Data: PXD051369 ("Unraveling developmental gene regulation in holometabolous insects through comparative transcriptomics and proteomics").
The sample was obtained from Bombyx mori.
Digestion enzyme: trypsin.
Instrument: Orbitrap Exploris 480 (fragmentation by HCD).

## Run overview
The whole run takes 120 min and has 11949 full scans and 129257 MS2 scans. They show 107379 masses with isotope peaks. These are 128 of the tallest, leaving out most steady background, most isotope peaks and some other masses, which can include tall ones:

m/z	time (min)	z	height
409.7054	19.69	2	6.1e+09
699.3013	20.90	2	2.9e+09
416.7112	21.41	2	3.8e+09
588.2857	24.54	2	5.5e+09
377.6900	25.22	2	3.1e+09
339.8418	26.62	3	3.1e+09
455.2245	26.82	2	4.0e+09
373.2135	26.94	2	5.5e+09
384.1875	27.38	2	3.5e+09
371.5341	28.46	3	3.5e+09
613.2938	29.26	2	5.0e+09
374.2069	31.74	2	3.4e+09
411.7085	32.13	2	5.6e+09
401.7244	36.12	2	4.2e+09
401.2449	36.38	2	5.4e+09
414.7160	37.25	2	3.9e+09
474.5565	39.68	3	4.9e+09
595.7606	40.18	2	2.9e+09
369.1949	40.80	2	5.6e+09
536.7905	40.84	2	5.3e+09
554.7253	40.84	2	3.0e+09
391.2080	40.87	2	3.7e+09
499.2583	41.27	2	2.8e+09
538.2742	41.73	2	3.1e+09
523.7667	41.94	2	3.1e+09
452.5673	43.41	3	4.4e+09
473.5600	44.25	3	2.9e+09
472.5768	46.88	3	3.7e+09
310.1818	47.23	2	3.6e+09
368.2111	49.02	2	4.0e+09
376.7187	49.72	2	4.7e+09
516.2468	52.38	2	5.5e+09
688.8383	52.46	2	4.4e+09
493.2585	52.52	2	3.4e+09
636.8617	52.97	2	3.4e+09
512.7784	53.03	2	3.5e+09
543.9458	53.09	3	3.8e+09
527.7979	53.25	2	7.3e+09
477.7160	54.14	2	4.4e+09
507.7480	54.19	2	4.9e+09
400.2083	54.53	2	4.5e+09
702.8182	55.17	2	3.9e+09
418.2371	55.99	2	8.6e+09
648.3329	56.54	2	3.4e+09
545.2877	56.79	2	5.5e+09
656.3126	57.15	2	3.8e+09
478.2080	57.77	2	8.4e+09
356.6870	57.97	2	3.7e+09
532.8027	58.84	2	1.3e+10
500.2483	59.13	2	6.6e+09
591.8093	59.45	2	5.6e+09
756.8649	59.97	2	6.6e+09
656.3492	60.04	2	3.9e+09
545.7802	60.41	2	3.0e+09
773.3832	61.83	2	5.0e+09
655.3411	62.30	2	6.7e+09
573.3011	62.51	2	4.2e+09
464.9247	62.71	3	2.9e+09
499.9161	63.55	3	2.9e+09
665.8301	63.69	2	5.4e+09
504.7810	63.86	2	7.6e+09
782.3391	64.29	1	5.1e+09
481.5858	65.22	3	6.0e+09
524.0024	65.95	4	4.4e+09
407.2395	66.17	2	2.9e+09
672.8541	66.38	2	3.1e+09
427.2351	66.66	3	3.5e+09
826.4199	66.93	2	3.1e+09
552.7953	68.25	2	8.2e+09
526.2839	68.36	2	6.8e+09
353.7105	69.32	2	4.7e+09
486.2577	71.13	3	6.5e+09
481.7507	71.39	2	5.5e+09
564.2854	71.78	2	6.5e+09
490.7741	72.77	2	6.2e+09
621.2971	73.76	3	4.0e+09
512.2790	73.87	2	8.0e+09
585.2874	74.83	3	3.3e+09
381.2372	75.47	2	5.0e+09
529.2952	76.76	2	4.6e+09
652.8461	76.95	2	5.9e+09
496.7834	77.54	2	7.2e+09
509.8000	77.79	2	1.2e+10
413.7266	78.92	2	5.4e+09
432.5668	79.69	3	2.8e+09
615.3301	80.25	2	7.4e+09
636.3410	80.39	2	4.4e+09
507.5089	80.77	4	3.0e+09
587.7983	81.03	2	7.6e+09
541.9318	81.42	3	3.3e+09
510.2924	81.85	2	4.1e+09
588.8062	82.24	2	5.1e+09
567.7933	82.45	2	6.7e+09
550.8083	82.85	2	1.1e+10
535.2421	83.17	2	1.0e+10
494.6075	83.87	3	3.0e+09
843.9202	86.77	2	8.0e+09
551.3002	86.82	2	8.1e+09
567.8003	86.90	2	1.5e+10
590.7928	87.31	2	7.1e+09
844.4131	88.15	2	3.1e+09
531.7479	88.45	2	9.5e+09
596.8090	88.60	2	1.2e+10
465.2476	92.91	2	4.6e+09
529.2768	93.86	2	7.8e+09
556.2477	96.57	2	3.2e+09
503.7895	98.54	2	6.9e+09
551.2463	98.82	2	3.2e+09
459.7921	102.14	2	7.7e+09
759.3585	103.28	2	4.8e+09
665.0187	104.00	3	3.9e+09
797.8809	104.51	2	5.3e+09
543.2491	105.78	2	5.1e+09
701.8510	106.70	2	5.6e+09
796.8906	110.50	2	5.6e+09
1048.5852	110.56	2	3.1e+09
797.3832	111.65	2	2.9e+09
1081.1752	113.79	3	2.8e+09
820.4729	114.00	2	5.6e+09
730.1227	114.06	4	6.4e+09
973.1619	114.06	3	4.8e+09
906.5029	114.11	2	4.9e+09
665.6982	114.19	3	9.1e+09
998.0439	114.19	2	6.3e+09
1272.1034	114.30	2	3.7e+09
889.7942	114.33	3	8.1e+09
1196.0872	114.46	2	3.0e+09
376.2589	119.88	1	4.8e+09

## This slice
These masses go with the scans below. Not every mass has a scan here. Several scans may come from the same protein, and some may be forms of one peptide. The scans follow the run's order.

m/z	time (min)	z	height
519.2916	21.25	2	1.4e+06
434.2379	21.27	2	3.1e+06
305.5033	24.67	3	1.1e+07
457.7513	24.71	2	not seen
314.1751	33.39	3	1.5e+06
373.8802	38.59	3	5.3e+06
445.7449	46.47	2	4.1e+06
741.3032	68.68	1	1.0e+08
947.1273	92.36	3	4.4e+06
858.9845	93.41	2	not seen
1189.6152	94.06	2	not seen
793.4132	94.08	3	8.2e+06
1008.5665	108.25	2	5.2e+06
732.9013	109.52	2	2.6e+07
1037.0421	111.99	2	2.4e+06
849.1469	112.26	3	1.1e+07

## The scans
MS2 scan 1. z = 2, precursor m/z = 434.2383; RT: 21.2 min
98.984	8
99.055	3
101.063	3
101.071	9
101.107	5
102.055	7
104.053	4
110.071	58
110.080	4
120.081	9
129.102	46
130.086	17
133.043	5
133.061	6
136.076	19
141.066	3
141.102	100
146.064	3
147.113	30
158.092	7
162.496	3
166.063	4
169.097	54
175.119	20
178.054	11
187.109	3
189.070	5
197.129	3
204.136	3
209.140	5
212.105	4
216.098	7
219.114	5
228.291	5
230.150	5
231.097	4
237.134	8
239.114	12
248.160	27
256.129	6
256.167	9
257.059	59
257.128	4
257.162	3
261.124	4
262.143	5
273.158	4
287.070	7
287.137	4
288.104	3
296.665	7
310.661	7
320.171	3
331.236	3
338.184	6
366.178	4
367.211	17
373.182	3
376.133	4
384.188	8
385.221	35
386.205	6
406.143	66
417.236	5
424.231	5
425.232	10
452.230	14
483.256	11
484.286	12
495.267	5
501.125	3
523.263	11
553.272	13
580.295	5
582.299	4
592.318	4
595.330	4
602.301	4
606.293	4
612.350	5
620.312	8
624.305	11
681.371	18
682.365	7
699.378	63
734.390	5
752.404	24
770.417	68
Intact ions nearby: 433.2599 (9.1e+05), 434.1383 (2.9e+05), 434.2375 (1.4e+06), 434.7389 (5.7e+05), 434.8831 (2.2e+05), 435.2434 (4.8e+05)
Matched peaks: 141.102: a2+; 770.417: y7+; 699.378: y6+; 110.071: imm H; 169.097: b2+; 129.102: y1-H2O+; 385.221: y3+; 147.113: y1+; 248.160: y2+; 752.404: y7-H2O+; 681.371: y6-H2O+; 130.086: y1-NH3+; 367.211: y3-H2O+; 484.286: y4+; 239.114: internal HT; 483.256: b5+; 425.232: precursor-H2O++; 101.071: imm Q; 237.134: internal VH; 384.188: b4+; 620.312: b6+; 216.098: internal SQ; 310.661: b6++; 256.129: b3+; 386.205: internal ASQV; 338.184: internal VHT; 612.350: y5+; 101.107: imm K; 230.150: y2-H2O+; 209.140: internal VH-CO; 592.318: a6+; 602.301: b6-H2O+; 366.178: b4-H2O+; 287.137: internal ASQ; 320.171: internal VHT-H2O
Sequence: PASQVHTK, 99%
From: Trifunctional enzyme subunit alpha, mitochondrial (692820, Q2F686)

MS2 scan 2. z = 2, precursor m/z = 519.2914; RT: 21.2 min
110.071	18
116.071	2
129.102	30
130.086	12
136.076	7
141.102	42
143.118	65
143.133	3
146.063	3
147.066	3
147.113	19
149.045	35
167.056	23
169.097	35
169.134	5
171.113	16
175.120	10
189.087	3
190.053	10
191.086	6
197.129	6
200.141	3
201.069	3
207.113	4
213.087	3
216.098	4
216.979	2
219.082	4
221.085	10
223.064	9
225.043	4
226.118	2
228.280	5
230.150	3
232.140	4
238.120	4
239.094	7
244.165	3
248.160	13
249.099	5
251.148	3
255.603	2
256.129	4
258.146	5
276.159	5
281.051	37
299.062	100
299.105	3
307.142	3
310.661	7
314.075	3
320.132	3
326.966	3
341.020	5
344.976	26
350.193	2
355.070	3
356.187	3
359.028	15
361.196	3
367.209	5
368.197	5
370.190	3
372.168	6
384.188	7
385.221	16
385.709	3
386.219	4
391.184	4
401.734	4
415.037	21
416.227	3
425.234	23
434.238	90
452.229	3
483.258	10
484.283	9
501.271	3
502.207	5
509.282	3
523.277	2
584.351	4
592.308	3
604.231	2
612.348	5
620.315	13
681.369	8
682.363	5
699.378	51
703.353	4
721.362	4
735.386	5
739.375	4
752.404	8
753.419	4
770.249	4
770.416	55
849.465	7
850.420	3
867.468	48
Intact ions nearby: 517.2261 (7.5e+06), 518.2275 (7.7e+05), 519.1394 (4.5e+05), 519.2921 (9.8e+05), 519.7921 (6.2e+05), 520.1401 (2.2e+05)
Against scan 1, the neutral mass is about 170.11 Da heavier. The two peak together, so the shorter may have broken off the longer in the ion source. The peaks in common include scan 1's y1+, y2+, y3+, y4+, y5+, y6+ and y7+.
Matched peaks: 434.238: y8++; 143.118: a2+; 770.416: y7+; 699.378: y6+; 867.468: y8+; 141.102: internal PA-CO; 169.097: internal PA; 129.102: y1-H2O+; 425.234: y8-H2O++; 147.113: y1+; 110.071: imm H; 385.221: y3+; 171.113: b2+; 620.315: internal PASQVH; 248.160: y2+; 130.086: y1-NH3+; 483.258: internal PASQV; 484.283: y4+; 752.404: y7-H2O+; 681.369: y6-H2O+; 384.188: internal PASQ; 849.465: y8-H2O+; 197.129: internal VP; 368.197: y3-NH3+; 367.209: y3-H2O+; 169.134: internal VP-CO; 612.348: y5+; 238.120: internal PAS-H2O; 256.129: internal PAS; 216.098: internal SQ; 230.150: y2-H2O+; 385.709: y7++; 350.193: y6++
Sequence: AVPASQVHTK, 99%
From: Trifunctional enzyme subunit alpha, mitochondrial (692820, Q2F686)

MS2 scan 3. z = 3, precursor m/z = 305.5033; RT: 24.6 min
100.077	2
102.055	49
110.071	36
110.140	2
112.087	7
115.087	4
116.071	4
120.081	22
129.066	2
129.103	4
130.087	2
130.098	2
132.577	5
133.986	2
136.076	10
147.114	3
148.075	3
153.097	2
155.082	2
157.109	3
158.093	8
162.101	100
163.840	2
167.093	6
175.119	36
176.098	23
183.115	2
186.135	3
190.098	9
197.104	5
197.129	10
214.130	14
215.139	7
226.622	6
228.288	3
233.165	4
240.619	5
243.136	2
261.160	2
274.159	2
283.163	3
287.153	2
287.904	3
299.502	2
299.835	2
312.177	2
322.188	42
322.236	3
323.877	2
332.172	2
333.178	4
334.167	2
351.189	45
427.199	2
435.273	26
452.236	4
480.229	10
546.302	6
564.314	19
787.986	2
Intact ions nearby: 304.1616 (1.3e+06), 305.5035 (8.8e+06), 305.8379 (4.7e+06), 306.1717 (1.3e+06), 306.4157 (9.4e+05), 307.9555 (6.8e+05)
Matched peaks: 102.055: imm E; 351.189: b3+; 322.188: y2+; 110.071: imm H; 175.119: y1+; 435.273: y3+; 176.098: b3++; 120.081: imm F; 564.314: y4+; 214.130: b2+; 480.229: b4+; 158.093: y1-NH3+; 215.139: internal EI-CO; 112.087: imm R-NH3; 546.302: y4-H2O+; 167.093: b3-H2O++; 240.619: b4++; 197.104: b2-NH3+; 452.236: a4+; 233.165: internal IF-CO; 333.178: b3-H2O+; 186.135: a2+; 157.109: y1-H2O+; 299.835: precursor-H2O+++ M+1; 299.502: precursor-H2O+++; 261.160: internal IF; 243.136: internal EI
Sequence: RGHEIFR, 99%
From: Trifunctional enzyme subunit alpha, mitochondrial (692820, Q2F686)

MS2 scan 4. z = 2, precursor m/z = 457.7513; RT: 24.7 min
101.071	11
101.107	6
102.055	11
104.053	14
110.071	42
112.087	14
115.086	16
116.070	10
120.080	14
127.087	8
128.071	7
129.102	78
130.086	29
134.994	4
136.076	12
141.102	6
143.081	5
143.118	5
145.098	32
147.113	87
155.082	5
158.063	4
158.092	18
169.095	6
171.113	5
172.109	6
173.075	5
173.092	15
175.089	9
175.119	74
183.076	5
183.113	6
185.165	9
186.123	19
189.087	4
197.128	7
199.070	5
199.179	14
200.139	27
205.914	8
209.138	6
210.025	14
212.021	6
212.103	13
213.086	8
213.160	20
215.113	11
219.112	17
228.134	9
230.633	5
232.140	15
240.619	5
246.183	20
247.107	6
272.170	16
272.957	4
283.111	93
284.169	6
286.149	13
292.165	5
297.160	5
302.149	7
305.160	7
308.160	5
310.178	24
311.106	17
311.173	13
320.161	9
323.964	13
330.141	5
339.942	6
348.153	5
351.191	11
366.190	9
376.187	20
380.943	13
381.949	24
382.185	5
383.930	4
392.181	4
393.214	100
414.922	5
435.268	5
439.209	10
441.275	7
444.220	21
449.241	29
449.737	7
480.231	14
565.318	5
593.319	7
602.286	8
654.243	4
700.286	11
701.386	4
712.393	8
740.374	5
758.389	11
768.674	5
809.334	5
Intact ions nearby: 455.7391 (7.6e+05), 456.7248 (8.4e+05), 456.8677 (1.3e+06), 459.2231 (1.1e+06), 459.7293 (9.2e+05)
Same neutral mass as scan 3, at another charge and at about the same time. The peaks in common include that scan's b3+, b4+, b4++, y1+ and y3+.
Matched peaks: 175.119: y1+; 110.071: imm H; 449.241: precursor-NH3++; 158.092: y1-NH3+; 112.087: imm R-NH3; 120.080: imm F; 480.231: b4+; 102.055: imm E; 758.389: y6+; 351.191: b3+; 712.393: a6+; 305.160: y2-NH3+; 593.319: b5+; 565.318: a5+; 740.374: b6+; 435.268: y3+; 297.160: b5++; 240.619: b4++; 701.386: y5+
Sequence: RGHEIFR, 98%
From: Trifunctional enzyme subunit alpha, mitochondrial (692820, Q2F686)

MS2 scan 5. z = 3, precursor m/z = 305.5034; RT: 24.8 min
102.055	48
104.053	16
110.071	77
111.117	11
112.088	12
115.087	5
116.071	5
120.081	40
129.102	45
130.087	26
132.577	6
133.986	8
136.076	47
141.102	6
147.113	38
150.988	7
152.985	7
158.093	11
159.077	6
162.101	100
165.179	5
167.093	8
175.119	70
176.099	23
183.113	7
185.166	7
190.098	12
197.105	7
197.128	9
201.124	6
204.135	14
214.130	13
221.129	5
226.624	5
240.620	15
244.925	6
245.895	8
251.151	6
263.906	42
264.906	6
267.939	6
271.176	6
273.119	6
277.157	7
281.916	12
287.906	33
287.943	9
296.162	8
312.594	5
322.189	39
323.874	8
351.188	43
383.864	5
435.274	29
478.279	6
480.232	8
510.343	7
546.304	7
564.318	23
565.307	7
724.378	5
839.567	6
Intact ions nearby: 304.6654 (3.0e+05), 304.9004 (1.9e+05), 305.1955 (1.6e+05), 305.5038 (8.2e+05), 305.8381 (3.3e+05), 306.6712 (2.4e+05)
The same precursor as scan 3 and at about the same time. The peaks in common include scan 3's b3+, b3++, b4+, b4++, y1+, y2+, y3+ and y4+.
Matched peaks: 110.071: imm H; 175.119: y1+; 102.055: imm E; 351.188: b3+; 120.081: imm F; 322.189: y2+; 435.274: y3+; 564.318: y4+; 176.099: b3++; 240.620: b4++; 214.130: b2+; 112.088: imm R-NH3; 158.093: y1-NH3+; 480.232: b4+; 167.093: b3-H2O++; 197.105: b2-NH3+; 546.304: y4-H2O+
Sequence: RGHEIFR, 99%
From: Trifunctional enzyme subunit alpha, mitochondrial (692820, Q2F686)

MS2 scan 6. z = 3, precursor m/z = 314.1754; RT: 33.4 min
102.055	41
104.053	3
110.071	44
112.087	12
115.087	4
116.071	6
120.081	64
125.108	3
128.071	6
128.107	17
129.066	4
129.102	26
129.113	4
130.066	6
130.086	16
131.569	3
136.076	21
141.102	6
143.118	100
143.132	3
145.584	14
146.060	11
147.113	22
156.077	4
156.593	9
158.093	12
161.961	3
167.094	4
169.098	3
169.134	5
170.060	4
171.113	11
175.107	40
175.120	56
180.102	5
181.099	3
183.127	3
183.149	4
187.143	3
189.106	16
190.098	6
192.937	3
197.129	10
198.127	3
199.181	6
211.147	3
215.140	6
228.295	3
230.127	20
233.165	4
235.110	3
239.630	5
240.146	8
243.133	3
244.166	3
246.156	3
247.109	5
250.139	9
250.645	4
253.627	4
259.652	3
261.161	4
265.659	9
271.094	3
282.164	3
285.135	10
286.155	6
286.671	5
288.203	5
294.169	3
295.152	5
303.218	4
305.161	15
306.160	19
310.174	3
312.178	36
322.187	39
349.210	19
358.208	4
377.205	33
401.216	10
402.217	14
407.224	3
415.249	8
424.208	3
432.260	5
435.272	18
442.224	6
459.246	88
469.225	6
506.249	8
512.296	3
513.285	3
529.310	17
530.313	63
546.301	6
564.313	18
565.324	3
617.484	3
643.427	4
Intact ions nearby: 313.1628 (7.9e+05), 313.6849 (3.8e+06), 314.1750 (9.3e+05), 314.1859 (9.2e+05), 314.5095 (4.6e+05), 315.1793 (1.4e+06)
Compared with scan 5, this peptide measures about 26.02 Da heavier. The peaks in common include scan 5's y1+, y2+, y3+ and y4+. Moved by the same mass, divided by the ion's charge: that scan's b2+ to 240.146, b3+ to 377.205, b3++ to 189.106, b4+ to 506.249, b4++ to 253.627.
Matched peaks: 120.081: imm F; 175.120: y1+; 110.071: imm H; 102.055: imm E; 322.187: y2+; 377.205: b3+; 349.210: a3+; 564.313: y4+; 435.272: y3+; 189.106: b3++; 305.161: y2-NH3+; 158.093: y1-NH3+; 112.087: imm R-NH3; 506.249: b4+; 240.146: b2+; 546.301: y4-H2O+; 180.102: b3-H2O++; 253.627: b4++; 129.113: imm R; 183.127: b1+; 310.174: b5++
Sequence: [+26.0157]-RGHEIFR, 75%
From: Trifunctional enzyme subunit alpha, mitochondrial (692820, Q2F686), if the peptide is right

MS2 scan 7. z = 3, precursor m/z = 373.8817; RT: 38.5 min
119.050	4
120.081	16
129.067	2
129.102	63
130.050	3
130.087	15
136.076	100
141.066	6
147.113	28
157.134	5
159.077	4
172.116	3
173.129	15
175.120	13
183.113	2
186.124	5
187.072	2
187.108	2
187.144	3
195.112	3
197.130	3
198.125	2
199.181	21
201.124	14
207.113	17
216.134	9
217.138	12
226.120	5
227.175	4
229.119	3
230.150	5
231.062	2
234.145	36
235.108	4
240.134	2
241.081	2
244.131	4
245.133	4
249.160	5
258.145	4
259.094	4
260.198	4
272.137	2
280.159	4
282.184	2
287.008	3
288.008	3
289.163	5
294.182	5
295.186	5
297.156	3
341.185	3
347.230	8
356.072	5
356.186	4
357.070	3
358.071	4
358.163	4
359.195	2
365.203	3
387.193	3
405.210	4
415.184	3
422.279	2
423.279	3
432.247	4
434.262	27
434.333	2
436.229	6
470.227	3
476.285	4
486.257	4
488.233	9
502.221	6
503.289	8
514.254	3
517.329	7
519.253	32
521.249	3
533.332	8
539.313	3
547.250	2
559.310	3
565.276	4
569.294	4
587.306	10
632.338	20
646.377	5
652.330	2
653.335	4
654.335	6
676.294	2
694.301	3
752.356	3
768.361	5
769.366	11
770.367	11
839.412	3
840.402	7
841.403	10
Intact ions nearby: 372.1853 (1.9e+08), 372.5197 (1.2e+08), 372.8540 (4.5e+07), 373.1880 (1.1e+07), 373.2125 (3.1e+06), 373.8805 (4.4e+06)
Matched peaks: 129.102: y1-H2O+; 234.145: y2+; 147.113: y1+; 434.262: y4+; 130.087: y1-NH3+; 587.306: b5+; 216.134: y2-H2O+; 488.233: b4+; 533.332: y5+; 347.230: y3+; 230.150: b2+; 358.163: internal EEV; 569.294: b5-H2O+; 486.257: internal KEEV; 559.310: a5+; 341.185: b3-H2O+; 470.227: b4-H2O+; 359.195: b3+
Sequence: TKEEVVSLSK, 99%
From: Trifunctional enzyme subunit alpha, mitochondrial (692820, Q2F686)

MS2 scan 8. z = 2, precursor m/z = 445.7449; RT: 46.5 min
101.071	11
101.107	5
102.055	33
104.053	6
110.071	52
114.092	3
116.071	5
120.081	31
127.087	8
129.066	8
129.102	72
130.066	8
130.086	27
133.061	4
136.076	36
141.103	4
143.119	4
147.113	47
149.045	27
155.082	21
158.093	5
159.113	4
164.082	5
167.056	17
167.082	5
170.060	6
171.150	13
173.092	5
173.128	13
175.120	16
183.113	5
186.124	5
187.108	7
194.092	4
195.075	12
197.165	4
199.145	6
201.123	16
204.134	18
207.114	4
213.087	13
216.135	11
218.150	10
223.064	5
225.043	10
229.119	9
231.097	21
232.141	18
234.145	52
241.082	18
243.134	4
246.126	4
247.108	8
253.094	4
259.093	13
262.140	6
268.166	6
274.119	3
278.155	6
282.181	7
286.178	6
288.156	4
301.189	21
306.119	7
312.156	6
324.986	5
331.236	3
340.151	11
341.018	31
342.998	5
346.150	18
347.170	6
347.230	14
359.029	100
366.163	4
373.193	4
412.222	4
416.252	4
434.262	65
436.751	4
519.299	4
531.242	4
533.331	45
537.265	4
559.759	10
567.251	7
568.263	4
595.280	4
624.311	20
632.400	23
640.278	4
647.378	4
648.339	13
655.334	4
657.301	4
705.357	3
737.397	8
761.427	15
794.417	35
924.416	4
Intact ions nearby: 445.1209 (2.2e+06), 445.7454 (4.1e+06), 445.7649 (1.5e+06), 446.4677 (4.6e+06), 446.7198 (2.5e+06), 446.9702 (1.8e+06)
Compared with scan 7, this peptide measures about 229.15 Da lighter. Shared peaks include that scan's y1+, y2+, y3+, y4+ and y5+. Shifted by that mass: scan 7's b4+ to 259.093 (b2+ here).
Matched peaks: 129.102: y1-H2O+; 434.262: y4+; 234.145: y2+; 147.113: y1+; 533.331: y5+; 102.055: a1+; 130.086: y1-NH3+; 632.400: y6+; 231.097: a2+; 241.082: b2-H2O+; 347.230: y3+; 259.093: b2+; 340.151: b3-H2O+; 216.135: y2-H2O+; 268.166: internal VVS-H2O; 286.178: internal VVS; 101.107: imm K; 288.156: internal SLS; 416.252: y4-H2O+
Sequence: EEVVSLSK, 99%
From: Trifunctional enzyme subunit alpha, mitochondrial (692820, Q2F686)

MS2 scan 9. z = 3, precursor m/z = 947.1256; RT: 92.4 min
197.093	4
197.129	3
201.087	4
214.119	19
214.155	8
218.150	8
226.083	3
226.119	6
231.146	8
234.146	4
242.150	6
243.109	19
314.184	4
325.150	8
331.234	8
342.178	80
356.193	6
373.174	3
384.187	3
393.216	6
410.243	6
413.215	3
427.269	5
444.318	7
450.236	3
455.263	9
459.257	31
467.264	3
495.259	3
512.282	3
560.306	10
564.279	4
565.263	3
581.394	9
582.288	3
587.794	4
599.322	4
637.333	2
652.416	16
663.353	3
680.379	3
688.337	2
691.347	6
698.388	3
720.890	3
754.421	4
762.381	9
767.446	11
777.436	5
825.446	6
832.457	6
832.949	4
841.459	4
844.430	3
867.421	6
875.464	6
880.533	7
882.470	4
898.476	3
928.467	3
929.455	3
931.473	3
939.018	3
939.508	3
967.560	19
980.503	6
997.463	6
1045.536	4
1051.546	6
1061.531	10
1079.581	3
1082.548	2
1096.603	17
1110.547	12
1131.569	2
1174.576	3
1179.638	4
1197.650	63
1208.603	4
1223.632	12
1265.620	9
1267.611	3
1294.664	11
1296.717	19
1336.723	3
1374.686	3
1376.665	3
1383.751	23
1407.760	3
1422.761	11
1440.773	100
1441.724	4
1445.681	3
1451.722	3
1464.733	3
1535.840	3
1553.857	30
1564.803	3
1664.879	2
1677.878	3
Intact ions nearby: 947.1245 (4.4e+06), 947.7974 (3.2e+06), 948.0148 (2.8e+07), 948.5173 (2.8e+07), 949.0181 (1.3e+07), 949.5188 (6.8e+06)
Matched peaks: 459.257: y4+; 560.306: y5+; 1061.531: y10+; 1265.620: y12+; 762.381: y7+; 691.347: y6+; 875.464: y8+; 825.446: b9+; 754.421: b8+; 587.794: b12++; 882.470: b10+; 234.146: y2+; 1045.536: b11+; 1208.603: y11+; 1174.576: b12+; 1464.733: y14+; 1376.665: y13-NH3+; 1445.681: b15+; 373.174: b4+; 637.333: b7-H2O+; 688.337: y13-H2O++
Sequence: TGVDKGPVAGYEAEAQGFGELAMTPQSK with an M+1 precursor, 90%
From: Trifunctional enzyme subunit alpha, mitochondrial (692820, Q2F686)

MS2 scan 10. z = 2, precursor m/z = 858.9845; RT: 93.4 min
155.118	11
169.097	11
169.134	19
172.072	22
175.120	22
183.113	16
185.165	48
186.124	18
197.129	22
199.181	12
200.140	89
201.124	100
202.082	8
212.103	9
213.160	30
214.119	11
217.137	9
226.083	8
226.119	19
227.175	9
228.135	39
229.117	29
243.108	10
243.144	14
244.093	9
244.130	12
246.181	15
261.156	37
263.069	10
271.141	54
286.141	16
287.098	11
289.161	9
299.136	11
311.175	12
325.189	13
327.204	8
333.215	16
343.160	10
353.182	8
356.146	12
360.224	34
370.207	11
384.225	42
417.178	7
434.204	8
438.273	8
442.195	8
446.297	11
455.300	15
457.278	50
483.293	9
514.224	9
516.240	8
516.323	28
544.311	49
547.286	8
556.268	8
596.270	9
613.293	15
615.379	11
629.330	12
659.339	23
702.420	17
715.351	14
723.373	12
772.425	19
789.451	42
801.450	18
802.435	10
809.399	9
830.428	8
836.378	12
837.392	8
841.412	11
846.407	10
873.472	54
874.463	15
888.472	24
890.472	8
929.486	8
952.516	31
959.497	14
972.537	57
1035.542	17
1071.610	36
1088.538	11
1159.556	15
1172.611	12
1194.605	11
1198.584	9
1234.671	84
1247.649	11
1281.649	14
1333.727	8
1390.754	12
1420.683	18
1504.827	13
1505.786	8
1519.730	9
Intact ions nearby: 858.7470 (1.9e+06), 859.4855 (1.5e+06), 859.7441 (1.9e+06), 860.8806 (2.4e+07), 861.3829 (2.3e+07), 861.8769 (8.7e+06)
Matched peaks: 1234.671: y11+; 972.537: y9+; 873.472: y8+; 271.141: internal VNG; 457.278: y4+; 544.311: y5+; 185.165: a2+; 384.225: b4+; 1071.610: y10+; 360.224: y3+; 213.160: b2+; 659.339: y6+; 772.425: y7+; 246.181: y2+; 455.300: a5+; 311.175: internal PNV; 629.330: b6-NH3+; 1390.754: y13+; 370.207: internal VNGV; 299.136: internal SPN; 802.435: y15++; 483.293: b5+; 327.204: b3+; 1333.727: y12+; 434.204: internal NGVY
Sequence: LVNGVYVVTLDSPNVK, 99%
From: Trifunctional enzyme subunit alpha, mitochondrial (692820, Q2F686)
Likely also present: NIDGNVGFM[+15.9949]DTLSNQYSSVGVVNK (3+, m/z 858.74): 228.135: b2+; 261.156: y2+; 343.160: b3+; 514.224: b5+; 613.293: b6+; 702.420: y7+; 789.451: y8+; 952.516: y9+; 1281.649: y12+

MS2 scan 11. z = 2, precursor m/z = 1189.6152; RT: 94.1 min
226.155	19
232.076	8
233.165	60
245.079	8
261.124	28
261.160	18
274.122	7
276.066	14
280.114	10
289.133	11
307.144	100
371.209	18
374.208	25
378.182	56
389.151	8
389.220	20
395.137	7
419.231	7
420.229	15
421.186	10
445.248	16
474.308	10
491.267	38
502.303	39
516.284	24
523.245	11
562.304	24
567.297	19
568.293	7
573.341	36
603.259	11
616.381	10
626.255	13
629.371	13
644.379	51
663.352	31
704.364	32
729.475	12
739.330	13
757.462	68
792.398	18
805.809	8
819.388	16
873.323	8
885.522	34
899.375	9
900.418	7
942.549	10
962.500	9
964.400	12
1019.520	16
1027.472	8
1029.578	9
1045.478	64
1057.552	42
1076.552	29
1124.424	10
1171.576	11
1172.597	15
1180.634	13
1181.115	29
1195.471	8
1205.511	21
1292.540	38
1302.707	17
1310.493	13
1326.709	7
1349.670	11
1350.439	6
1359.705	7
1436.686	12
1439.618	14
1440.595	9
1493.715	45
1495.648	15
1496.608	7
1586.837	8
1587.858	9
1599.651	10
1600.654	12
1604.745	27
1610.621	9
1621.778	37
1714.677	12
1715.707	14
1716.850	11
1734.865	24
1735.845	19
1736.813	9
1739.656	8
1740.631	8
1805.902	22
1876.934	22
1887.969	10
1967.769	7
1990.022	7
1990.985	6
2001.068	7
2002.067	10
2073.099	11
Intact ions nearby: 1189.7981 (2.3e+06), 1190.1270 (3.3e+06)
Matched peaks: 307.144: y2+; 757.462: b7+; 378.182: y3+; 644.379: b6+; 1493.715: y15+; 502.303: b4+; 491.267: y4+; 1621.778: y16+; 573.341: b5+; 885.522: b8+; 663.352: y6+; 1181.115: precursor-NH3++; 1076.552: y11+; 261.124: internal PY; 1604.745: y16-NH3+; 374.208: internal PYI; 516.284: internal PYIAA; 562.304: y5+; 1734.865: y17+; 1805.902: y18+; 1876.934: y19+; 389.220: b3+; 226.155: b2+; 792.398: y7+; 371.209: b3-H2O+; 1302.707: b12+; 445.248: internal PYIA; 1019.520: y10+; 1172.597: b11-NH3+; 629.371: internal PYIAAI; 1436.686: y14+; 1349.670: y13+; 1716.850: y17-H2O+; 289.133: y2-H2O+; 474.308: a4+; 2002.067: b20+ M+1; 942.549: b9+; 616.381: a6+; 1887.969: b19+; 1029.578: b10+; 962.500: y9+; 232.076: internal AC[+57.0215]; 1586.837: b16+; 2001.068: b20+; 1990.022: y20+; 419.231: internal YIAA; 1359.705: b13+; 274.122: internal C[+57.0215]L
Sequence: KPYIAAIQGSC[+57.0215]LGGGLETALAC[+57.0215]K, 99%
From: Trifunctional enzyme subunit alpha, mitochondrial (692820, Q2F686)
Likely also present: FLC[+57.0215]DGSFHC[+57.0215]ADGQDELDC[+57.0215]FSC[+57.0215]PEDHFLC[+57.0215]K (3+, m/z 1189.47): 261.160: b2+; 420.229: y3+; 567.297: y4+; 819.388: y6+; 964.400: b8+; 1045.478: y8+; 1195.471: b10+; 1205.511: y9+; 1292.540: y10+; 1310.493: b11+; 1439.618: y11+; 1599.651: y12+; 1714.677: y13+; 1739.656: b15+; 1967.769: b17+

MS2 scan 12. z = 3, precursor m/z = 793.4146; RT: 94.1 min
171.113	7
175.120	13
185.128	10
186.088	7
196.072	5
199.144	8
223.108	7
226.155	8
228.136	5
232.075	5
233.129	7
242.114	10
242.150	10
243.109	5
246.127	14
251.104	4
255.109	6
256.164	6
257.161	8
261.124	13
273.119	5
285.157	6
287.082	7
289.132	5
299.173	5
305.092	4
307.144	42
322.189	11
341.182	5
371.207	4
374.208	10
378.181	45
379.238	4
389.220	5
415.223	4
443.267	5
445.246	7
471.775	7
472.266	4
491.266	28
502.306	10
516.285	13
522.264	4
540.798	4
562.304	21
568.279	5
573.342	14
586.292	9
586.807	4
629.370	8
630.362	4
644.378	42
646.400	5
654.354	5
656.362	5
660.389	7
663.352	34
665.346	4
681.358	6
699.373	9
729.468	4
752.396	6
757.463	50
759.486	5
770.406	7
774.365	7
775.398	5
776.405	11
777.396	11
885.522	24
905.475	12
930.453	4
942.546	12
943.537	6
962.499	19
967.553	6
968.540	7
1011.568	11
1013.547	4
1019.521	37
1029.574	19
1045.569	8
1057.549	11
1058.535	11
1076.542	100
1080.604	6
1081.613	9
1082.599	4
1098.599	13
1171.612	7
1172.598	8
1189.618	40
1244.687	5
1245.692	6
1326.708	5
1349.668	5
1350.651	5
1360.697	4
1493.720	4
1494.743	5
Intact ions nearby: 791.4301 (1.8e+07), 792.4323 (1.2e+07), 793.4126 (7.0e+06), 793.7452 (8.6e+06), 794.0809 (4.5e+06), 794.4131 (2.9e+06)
Same neutral mass as scan 11, in a different charge state and at about the same time. The peaks in common include that scan's y4+, y5+, y6+, y9+, y10+, y11+, y13+ and y15+.
Matched peaks: 1076.542: y11+; 757.463: b7+; 378.181: y3+; 307.144: y2+; 644.378: b6+; 1189.618: b11+; 1019.521: y10+; 663.352: y6+; 491.266: y4+; 885.522: b8+; 562.304: y5+; 962.499: y9+; 1029.574: b10+; 573.342: b5+; 261.124: internal PY; 516.285: internal PYIAA; 942.546: b9+; 905.475: y8+; 1058.535: y11-H2O+; 1011.568: b10-H2O+; 242.150: internal IQ; 185.128: internal IA; 502.306: b4+; 374.208: internal PYI; 629.370: internal PYIAAI; 226.155: b2+; 171.113: internal LG; 445.246: internal PYIA; 186.088: internal QG; 287.082: internal GSC[+57.0215]-H2O; 471.775: b9++; 233.129: internal PY-CO; 255.109: internal QGS-H2O; 256.164: internal IAA; 285.157: internal LGGG; 1349.668: y13+; 273.119: internal QGS; 289.132: y2-H2O+; 232.075: internal AC[+57.0215]; 228.136: internal LGG; 389.220: b3+; 443.267: b8++; 299.173: internal IQG; 305.092: internal GSC[+57.0215]; 729.468: a7+; 371.207: b3-H2O+; 1493.720: y15+; 930.453: y19-NH3++; 379.238: b7++; 415.223: internal LETA; 586.807: y12-NH3++
Sequence: KPYIAAIQGSC[+57.0215]LGGGLETALAC[+57.0215]K, 99%
From: Trifunctional enzyme subunit alpha, mitochondrial (692820, Q2F686)

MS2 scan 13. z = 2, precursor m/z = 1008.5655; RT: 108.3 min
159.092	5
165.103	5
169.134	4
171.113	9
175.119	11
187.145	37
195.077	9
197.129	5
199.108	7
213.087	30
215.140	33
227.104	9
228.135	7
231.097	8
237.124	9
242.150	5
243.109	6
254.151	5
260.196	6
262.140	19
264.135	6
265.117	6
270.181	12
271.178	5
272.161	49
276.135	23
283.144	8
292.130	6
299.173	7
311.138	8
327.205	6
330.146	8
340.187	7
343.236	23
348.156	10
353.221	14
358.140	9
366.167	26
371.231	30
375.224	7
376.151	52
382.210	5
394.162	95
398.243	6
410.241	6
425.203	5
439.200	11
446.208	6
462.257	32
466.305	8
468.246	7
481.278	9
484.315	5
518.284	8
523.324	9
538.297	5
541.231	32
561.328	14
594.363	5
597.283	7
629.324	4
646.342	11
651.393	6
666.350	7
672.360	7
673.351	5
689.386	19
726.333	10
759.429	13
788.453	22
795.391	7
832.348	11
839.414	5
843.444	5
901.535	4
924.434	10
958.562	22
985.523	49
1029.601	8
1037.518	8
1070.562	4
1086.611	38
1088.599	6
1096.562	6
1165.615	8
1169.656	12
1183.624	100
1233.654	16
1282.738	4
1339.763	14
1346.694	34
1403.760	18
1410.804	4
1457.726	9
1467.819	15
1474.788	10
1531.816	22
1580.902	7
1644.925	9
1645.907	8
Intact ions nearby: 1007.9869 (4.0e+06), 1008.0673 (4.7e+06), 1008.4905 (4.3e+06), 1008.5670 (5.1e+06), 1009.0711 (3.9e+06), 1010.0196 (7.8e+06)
Matched peaks: 272.161: b3+; 1086.611: y11+; 187.145: a2+; 215.140: b2+; 462.257: y4+; 371.231: b4+; 343.236: a4+; 788.453: y7+; 958.562: y9+; 1531.816: y16+; 689.386: y6+; 262.140: y2+; 1403.760: y14+; 1233.654: y12+; 1467.819: y16-CH4SO+; 1339.763: y14-CH4SO+; 353.221: b4-H2O+; 561.328: y5+; 270.181: internal IGV; 1169.656: y12-CH4SO+; 1474.788: y15+; 1644.925: y17+; 523.324: b6-H2O+; 1029.601: y10+; 466.305: b5-H2O+; 672.360: y6-NH3+; 375.224: y3+; 1580.902: y17-CH4SO+; 299.173: internal LGAG; 651.393: b8-H2O+; 398.243: internal GIVQ; 327.205: internal VQV; 197.129: b2-H2O+; 254.151: b3-H2O+; 594.363: b7-H2O+; 242.150: internal LGA; 484.315: b5+; 1410.804: y15-CH4SO+; 1282.738: y13-CH4SO+; 901.535: y8+
Sequence: TIGVLGAGLM[+15.9949]GAGIVQVSIDK with an M+1 precursor, 99%
From: Trifunctional enzyme subunit alpha, mitochondrial (692820, Q2F686)

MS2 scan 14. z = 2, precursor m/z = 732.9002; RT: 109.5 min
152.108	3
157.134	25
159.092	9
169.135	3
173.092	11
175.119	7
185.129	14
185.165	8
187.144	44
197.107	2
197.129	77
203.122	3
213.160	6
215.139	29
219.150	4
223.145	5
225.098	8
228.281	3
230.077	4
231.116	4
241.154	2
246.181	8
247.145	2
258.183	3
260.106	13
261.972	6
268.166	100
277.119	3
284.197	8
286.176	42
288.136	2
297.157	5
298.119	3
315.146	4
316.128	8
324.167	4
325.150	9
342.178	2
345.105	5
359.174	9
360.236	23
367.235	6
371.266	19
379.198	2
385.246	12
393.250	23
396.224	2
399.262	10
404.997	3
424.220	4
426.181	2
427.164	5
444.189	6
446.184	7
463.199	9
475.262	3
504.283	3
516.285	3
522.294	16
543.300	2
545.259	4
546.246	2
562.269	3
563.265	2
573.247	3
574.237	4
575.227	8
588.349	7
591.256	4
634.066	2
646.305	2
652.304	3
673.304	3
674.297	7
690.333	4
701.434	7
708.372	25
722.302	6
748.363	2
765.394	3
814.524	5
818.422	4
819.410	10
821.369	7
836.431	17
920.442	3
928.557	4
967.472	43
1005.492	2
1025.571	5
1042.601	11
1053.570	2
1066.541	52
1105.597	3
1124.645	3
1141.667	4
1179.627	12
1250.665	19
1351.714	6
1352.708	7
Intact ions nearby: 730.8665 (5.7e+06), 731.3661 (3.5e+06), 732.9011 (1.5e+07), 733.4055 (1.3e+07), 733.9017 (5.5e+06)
Matched peaks: 268.166: b3-H2O+; 197.129: b2-H2O+; 1066.541: y8+; 187.144: a2+; 967.472: y7+; 286.176: b3+; 215.139: b2+; 157.134: internal AI-CO; 708.372: y5+; 393.250: y3+; 371.266: a4+; 1250.665: y10+; 836.431: y6+; 522.294: y4+; 185.129: internal AI; 260.106: internal MQ; 385.246: internal TAIV; 1179.627: y9+; 173.092: internal TA; 399.262: b4+; 819.410: y6-NH3+; 463.199: internal WEF; 159.092: imm W; 359.174: internal VMQ; 246.181: y2+; 185.165: internal IV-CO; 284.197: internal AIV; 575.227: internal MQWE; 316.128: internal WE; 446.184: internal MQW; 1352.708: y11+ M+1; 213.160: internal IV; 444.189: internal QWE; 1351.714: y11+; 591.256: internal QWEF; 231.116: internal VM; 818.422: y6-H2O+; 219.150: internal FV-CO; 315.146: internal QW; 203.122: internal VM-CO; 298.119: internal WE-H2O; 504.283: y4-H2O+; 277.119: internal EF; 258.183: a3+; 562.269: internal WEFV; 247.145: internal FV; 426.181: internal QWE-H2O; 288.136: internal WE-CO
Sequence: ITAIVMQWEFVK, 99%
From: Trifunctional enzyme subunit alpha, mitochondrial (692820, Q2F686)

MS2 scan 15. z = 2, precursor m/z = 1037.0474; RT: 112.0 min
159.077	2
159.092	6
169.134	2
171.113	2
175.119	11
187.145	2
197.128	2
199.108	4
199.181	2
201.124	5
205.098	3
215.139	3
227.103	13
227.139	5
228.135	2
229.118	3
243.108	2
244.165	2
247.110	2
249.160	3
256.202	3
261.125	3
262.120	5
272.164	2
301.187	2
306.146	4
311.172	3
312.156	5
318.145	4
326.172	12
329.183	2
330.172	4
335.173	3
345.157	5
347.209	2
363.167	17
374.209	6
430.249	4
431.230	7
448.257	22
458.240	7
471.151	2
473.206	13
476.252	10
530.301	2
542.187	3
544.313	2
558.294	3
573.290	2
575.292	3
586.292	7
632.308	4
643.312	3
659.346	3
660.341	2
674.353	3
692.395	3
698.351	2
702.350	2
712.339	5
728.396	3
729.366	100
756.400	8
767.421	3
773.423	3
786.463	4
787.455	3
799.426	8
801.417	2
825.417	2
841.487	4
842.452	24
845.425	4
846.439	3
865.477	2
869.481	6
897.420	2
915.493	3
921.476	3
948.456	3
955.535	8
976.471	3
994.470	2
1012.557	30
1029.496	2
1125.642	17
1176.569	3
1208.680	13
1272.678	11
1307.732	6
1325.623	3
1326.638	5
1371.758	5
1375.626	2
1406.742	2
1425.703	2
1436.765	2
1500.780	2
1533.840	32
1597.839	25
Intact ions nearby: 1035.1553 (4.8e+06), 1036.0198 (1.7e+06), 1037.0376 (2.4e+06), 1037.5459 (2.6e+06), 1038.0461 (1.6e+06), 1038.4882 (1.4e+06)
Matched peaks: 729.366: y8+; 1533.840: y16-CH4SO+; 1012.557: y11+; 1597.839: y16+; 842.452: y9+; 448.257: a5+; 363.167: b4+; 1125.642: y12+; 227.103: internal PE; 1208.680: y13-CH4SO+; 473.206: internal PEVM[+15.9949]; 326.172: internal PEV; 1272.678: y13+; 175.119: y1+; 476.252: b5+; 799.426: y16++; 955.535: y10+; 458.240: b5-H2O+; 586.292: internal PEVM[+15.9949]L; 201.124: internal EV-CO; 345.157: b4-H2O+; 712.339: y8-NH3+; 1371.758: y14+; 262.120: internal GFG; 632.308: y7+; 199.108: internal PE-CO; 306.146: b3+; 229.118: internal EV; 643.312: internal PEVM[+15.9949]LG; 773.423: a8+; 767.421: y16-CH4SO++; 948.456: b9+; 335.173: a4+; 575.292: y6+; 674.353: a7+; 205.098: internal GF; 1500.780: y15+; 825.417: y9-NH3+; 801.417: b8+; 171.113: internal GL; 247.110: internal VM[+15.9949]; 159.077: b2+; 702.350: b7+
Sequence: TGFGLPEVM[+15.9949]LGLLPGGGGTQR, 99%
From: Trifunctional enzyme subunit alpha, mitochondrial (692820, Q2F686)

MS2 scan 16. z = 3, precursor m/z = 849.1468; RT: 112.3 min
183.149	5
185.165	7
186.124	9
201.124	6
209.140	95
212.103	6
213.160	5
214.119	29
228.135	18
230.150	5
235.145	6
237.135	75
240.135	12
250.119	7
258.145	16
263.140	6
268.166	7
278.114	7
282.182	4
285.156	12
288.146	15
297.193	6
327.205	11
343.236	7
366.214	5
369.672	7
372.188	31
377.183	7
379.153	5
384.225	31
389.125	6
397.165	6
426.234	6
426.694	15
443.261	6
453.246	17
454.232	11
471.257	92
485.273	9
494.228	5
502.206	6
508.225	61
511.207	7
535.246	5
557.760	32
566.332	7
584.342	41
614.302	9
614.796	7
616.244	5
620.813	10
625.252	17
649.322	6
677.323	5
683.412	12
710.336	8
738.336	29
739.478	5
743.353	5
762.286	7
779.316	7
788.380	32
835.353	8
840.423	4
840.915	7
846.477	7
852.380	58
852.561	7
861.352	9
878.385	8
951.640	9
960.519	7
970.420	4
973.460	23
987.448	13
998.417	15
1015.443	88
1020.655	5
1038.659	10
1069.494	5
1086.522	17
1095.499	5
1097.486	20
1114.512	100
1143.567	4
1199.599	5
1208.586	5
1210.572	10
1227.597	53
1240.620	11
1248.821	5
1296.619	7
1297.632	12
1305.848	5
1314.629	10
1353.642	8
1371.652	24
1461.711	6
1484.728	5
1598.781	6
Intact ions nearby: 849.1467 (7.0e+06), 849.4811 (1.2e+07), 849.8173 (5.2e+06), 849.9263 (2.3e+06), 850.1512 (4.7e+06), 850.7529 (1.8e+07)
Matched peaks: 788.380: y7+; 973.460: y9+; 1086.522: y10+; 1297.632: y13+; 1240.620: y12+; 1038.659: b10+; 620.813: y12++; 951.640: b9+; 852.561: b8+; 960.519: y19++; 649.322: y13++; 201.124: y2-NH3+; 1020.655: b10-H2O+; 739.478: b7+; 282.182: b3-NH3+; 1143.567: y11+
Sequence: KLGIVDLLVSPLGPGLGQPEENTAK, 90%
From: Trifunctional enzyme subunit alpha, mitochondrial (692820, Q2F686)

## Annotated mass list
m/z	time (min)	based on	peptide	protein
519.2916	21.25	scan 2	AVPASQVHTK	Trifunctional enzyme subunit alpha, mitochondrial (Q2F686)
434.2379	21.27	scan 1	PASQVHTK	Trifunctional enzyme subunit alpha, mitochondrial (Q2F686)
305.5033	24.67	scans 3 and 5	RGHEIFR	Trifunctional enzyme subunit alpha, mitochondrial (Q2F686)
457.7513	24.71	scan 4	RGHEIFR	Trifunctional enzyme subunit alpha, mitochondrial (Q2F686)
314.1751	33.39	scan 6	[+26.0157]-RGHEIFR (uncertain)	Trifunctional enzyme subunit alpha, mitochondrial (Q2F686), if the peptide is right
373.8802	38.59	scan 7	TKEEVVSLSK	Trifunctional enzyme subunit alpha, mitochondrial (Q2F686)
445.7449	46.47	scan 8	EEVVSLSK	Trifunctional enzyme subunit alpha, mitochondrial (Q2F686)
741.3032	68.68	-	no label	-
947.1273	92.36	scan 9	TGVDKGPVAGYEAEAQGFGELAMTPQSK with an M+1 precursor	Trifunctional enzyme subunit alpha, mitochondrial (Q2F686)
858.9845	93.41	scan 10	LVNGVYVVTLDSPNVK	Trifunctional enzyme subunit alpha, mitochondrial (Q2F686)
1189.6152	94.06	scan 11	KPYIAAIQGSC[+57.0215]LGGGLETALAC[+57.0215]K	Trifunctional enzyme subunit alpha, mitochondrial (Q2F686)
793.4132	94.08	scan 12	KPYIAAIQGSC[+57.0215]LGGGLETALAC[+57.0215]K	Trifunctional enzyme subunit alpha, mitochondrial (Q2F686)
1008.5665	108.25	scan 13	TIGVLGAGLM[+15.9949]GAGIVQVSIDK with an M+1 precursor	Trifunctional enzyme subunit alpha, mitochondrial (Q2F686)
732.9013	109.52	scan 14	ITAIVMQWEFVK	Trifunctional enzyme subunit alpha, mitochondrial (Q2F686)
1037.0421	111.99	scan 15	TGFGLPEVM[+15.9949]LGLLPGGGGTQR	Trifunctional enzyme subunit alpha, mitochondrial (Q2F686)
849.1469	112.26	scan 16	KLGIVDLLVSPLGPGLGQPEENTAK	Trifunctional enzyme subunit alpha, mitochondrial (Q2F686)

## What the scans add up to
- Scans 1, 2, 3, 4, 5, 7, 8, 9, 10, 11, 12, 13, 14, 15 and 16: 12 peptides of Trifunctional enzyme subunit alpha, mitochondrial (692820, Q2F686). These scans cover residues 30-39, 42-57, 109-125, 132-154, 164-184, 211-235, 266-277, 308-335 and 361-381 of its 762 residues. Scan 6 may belong here too.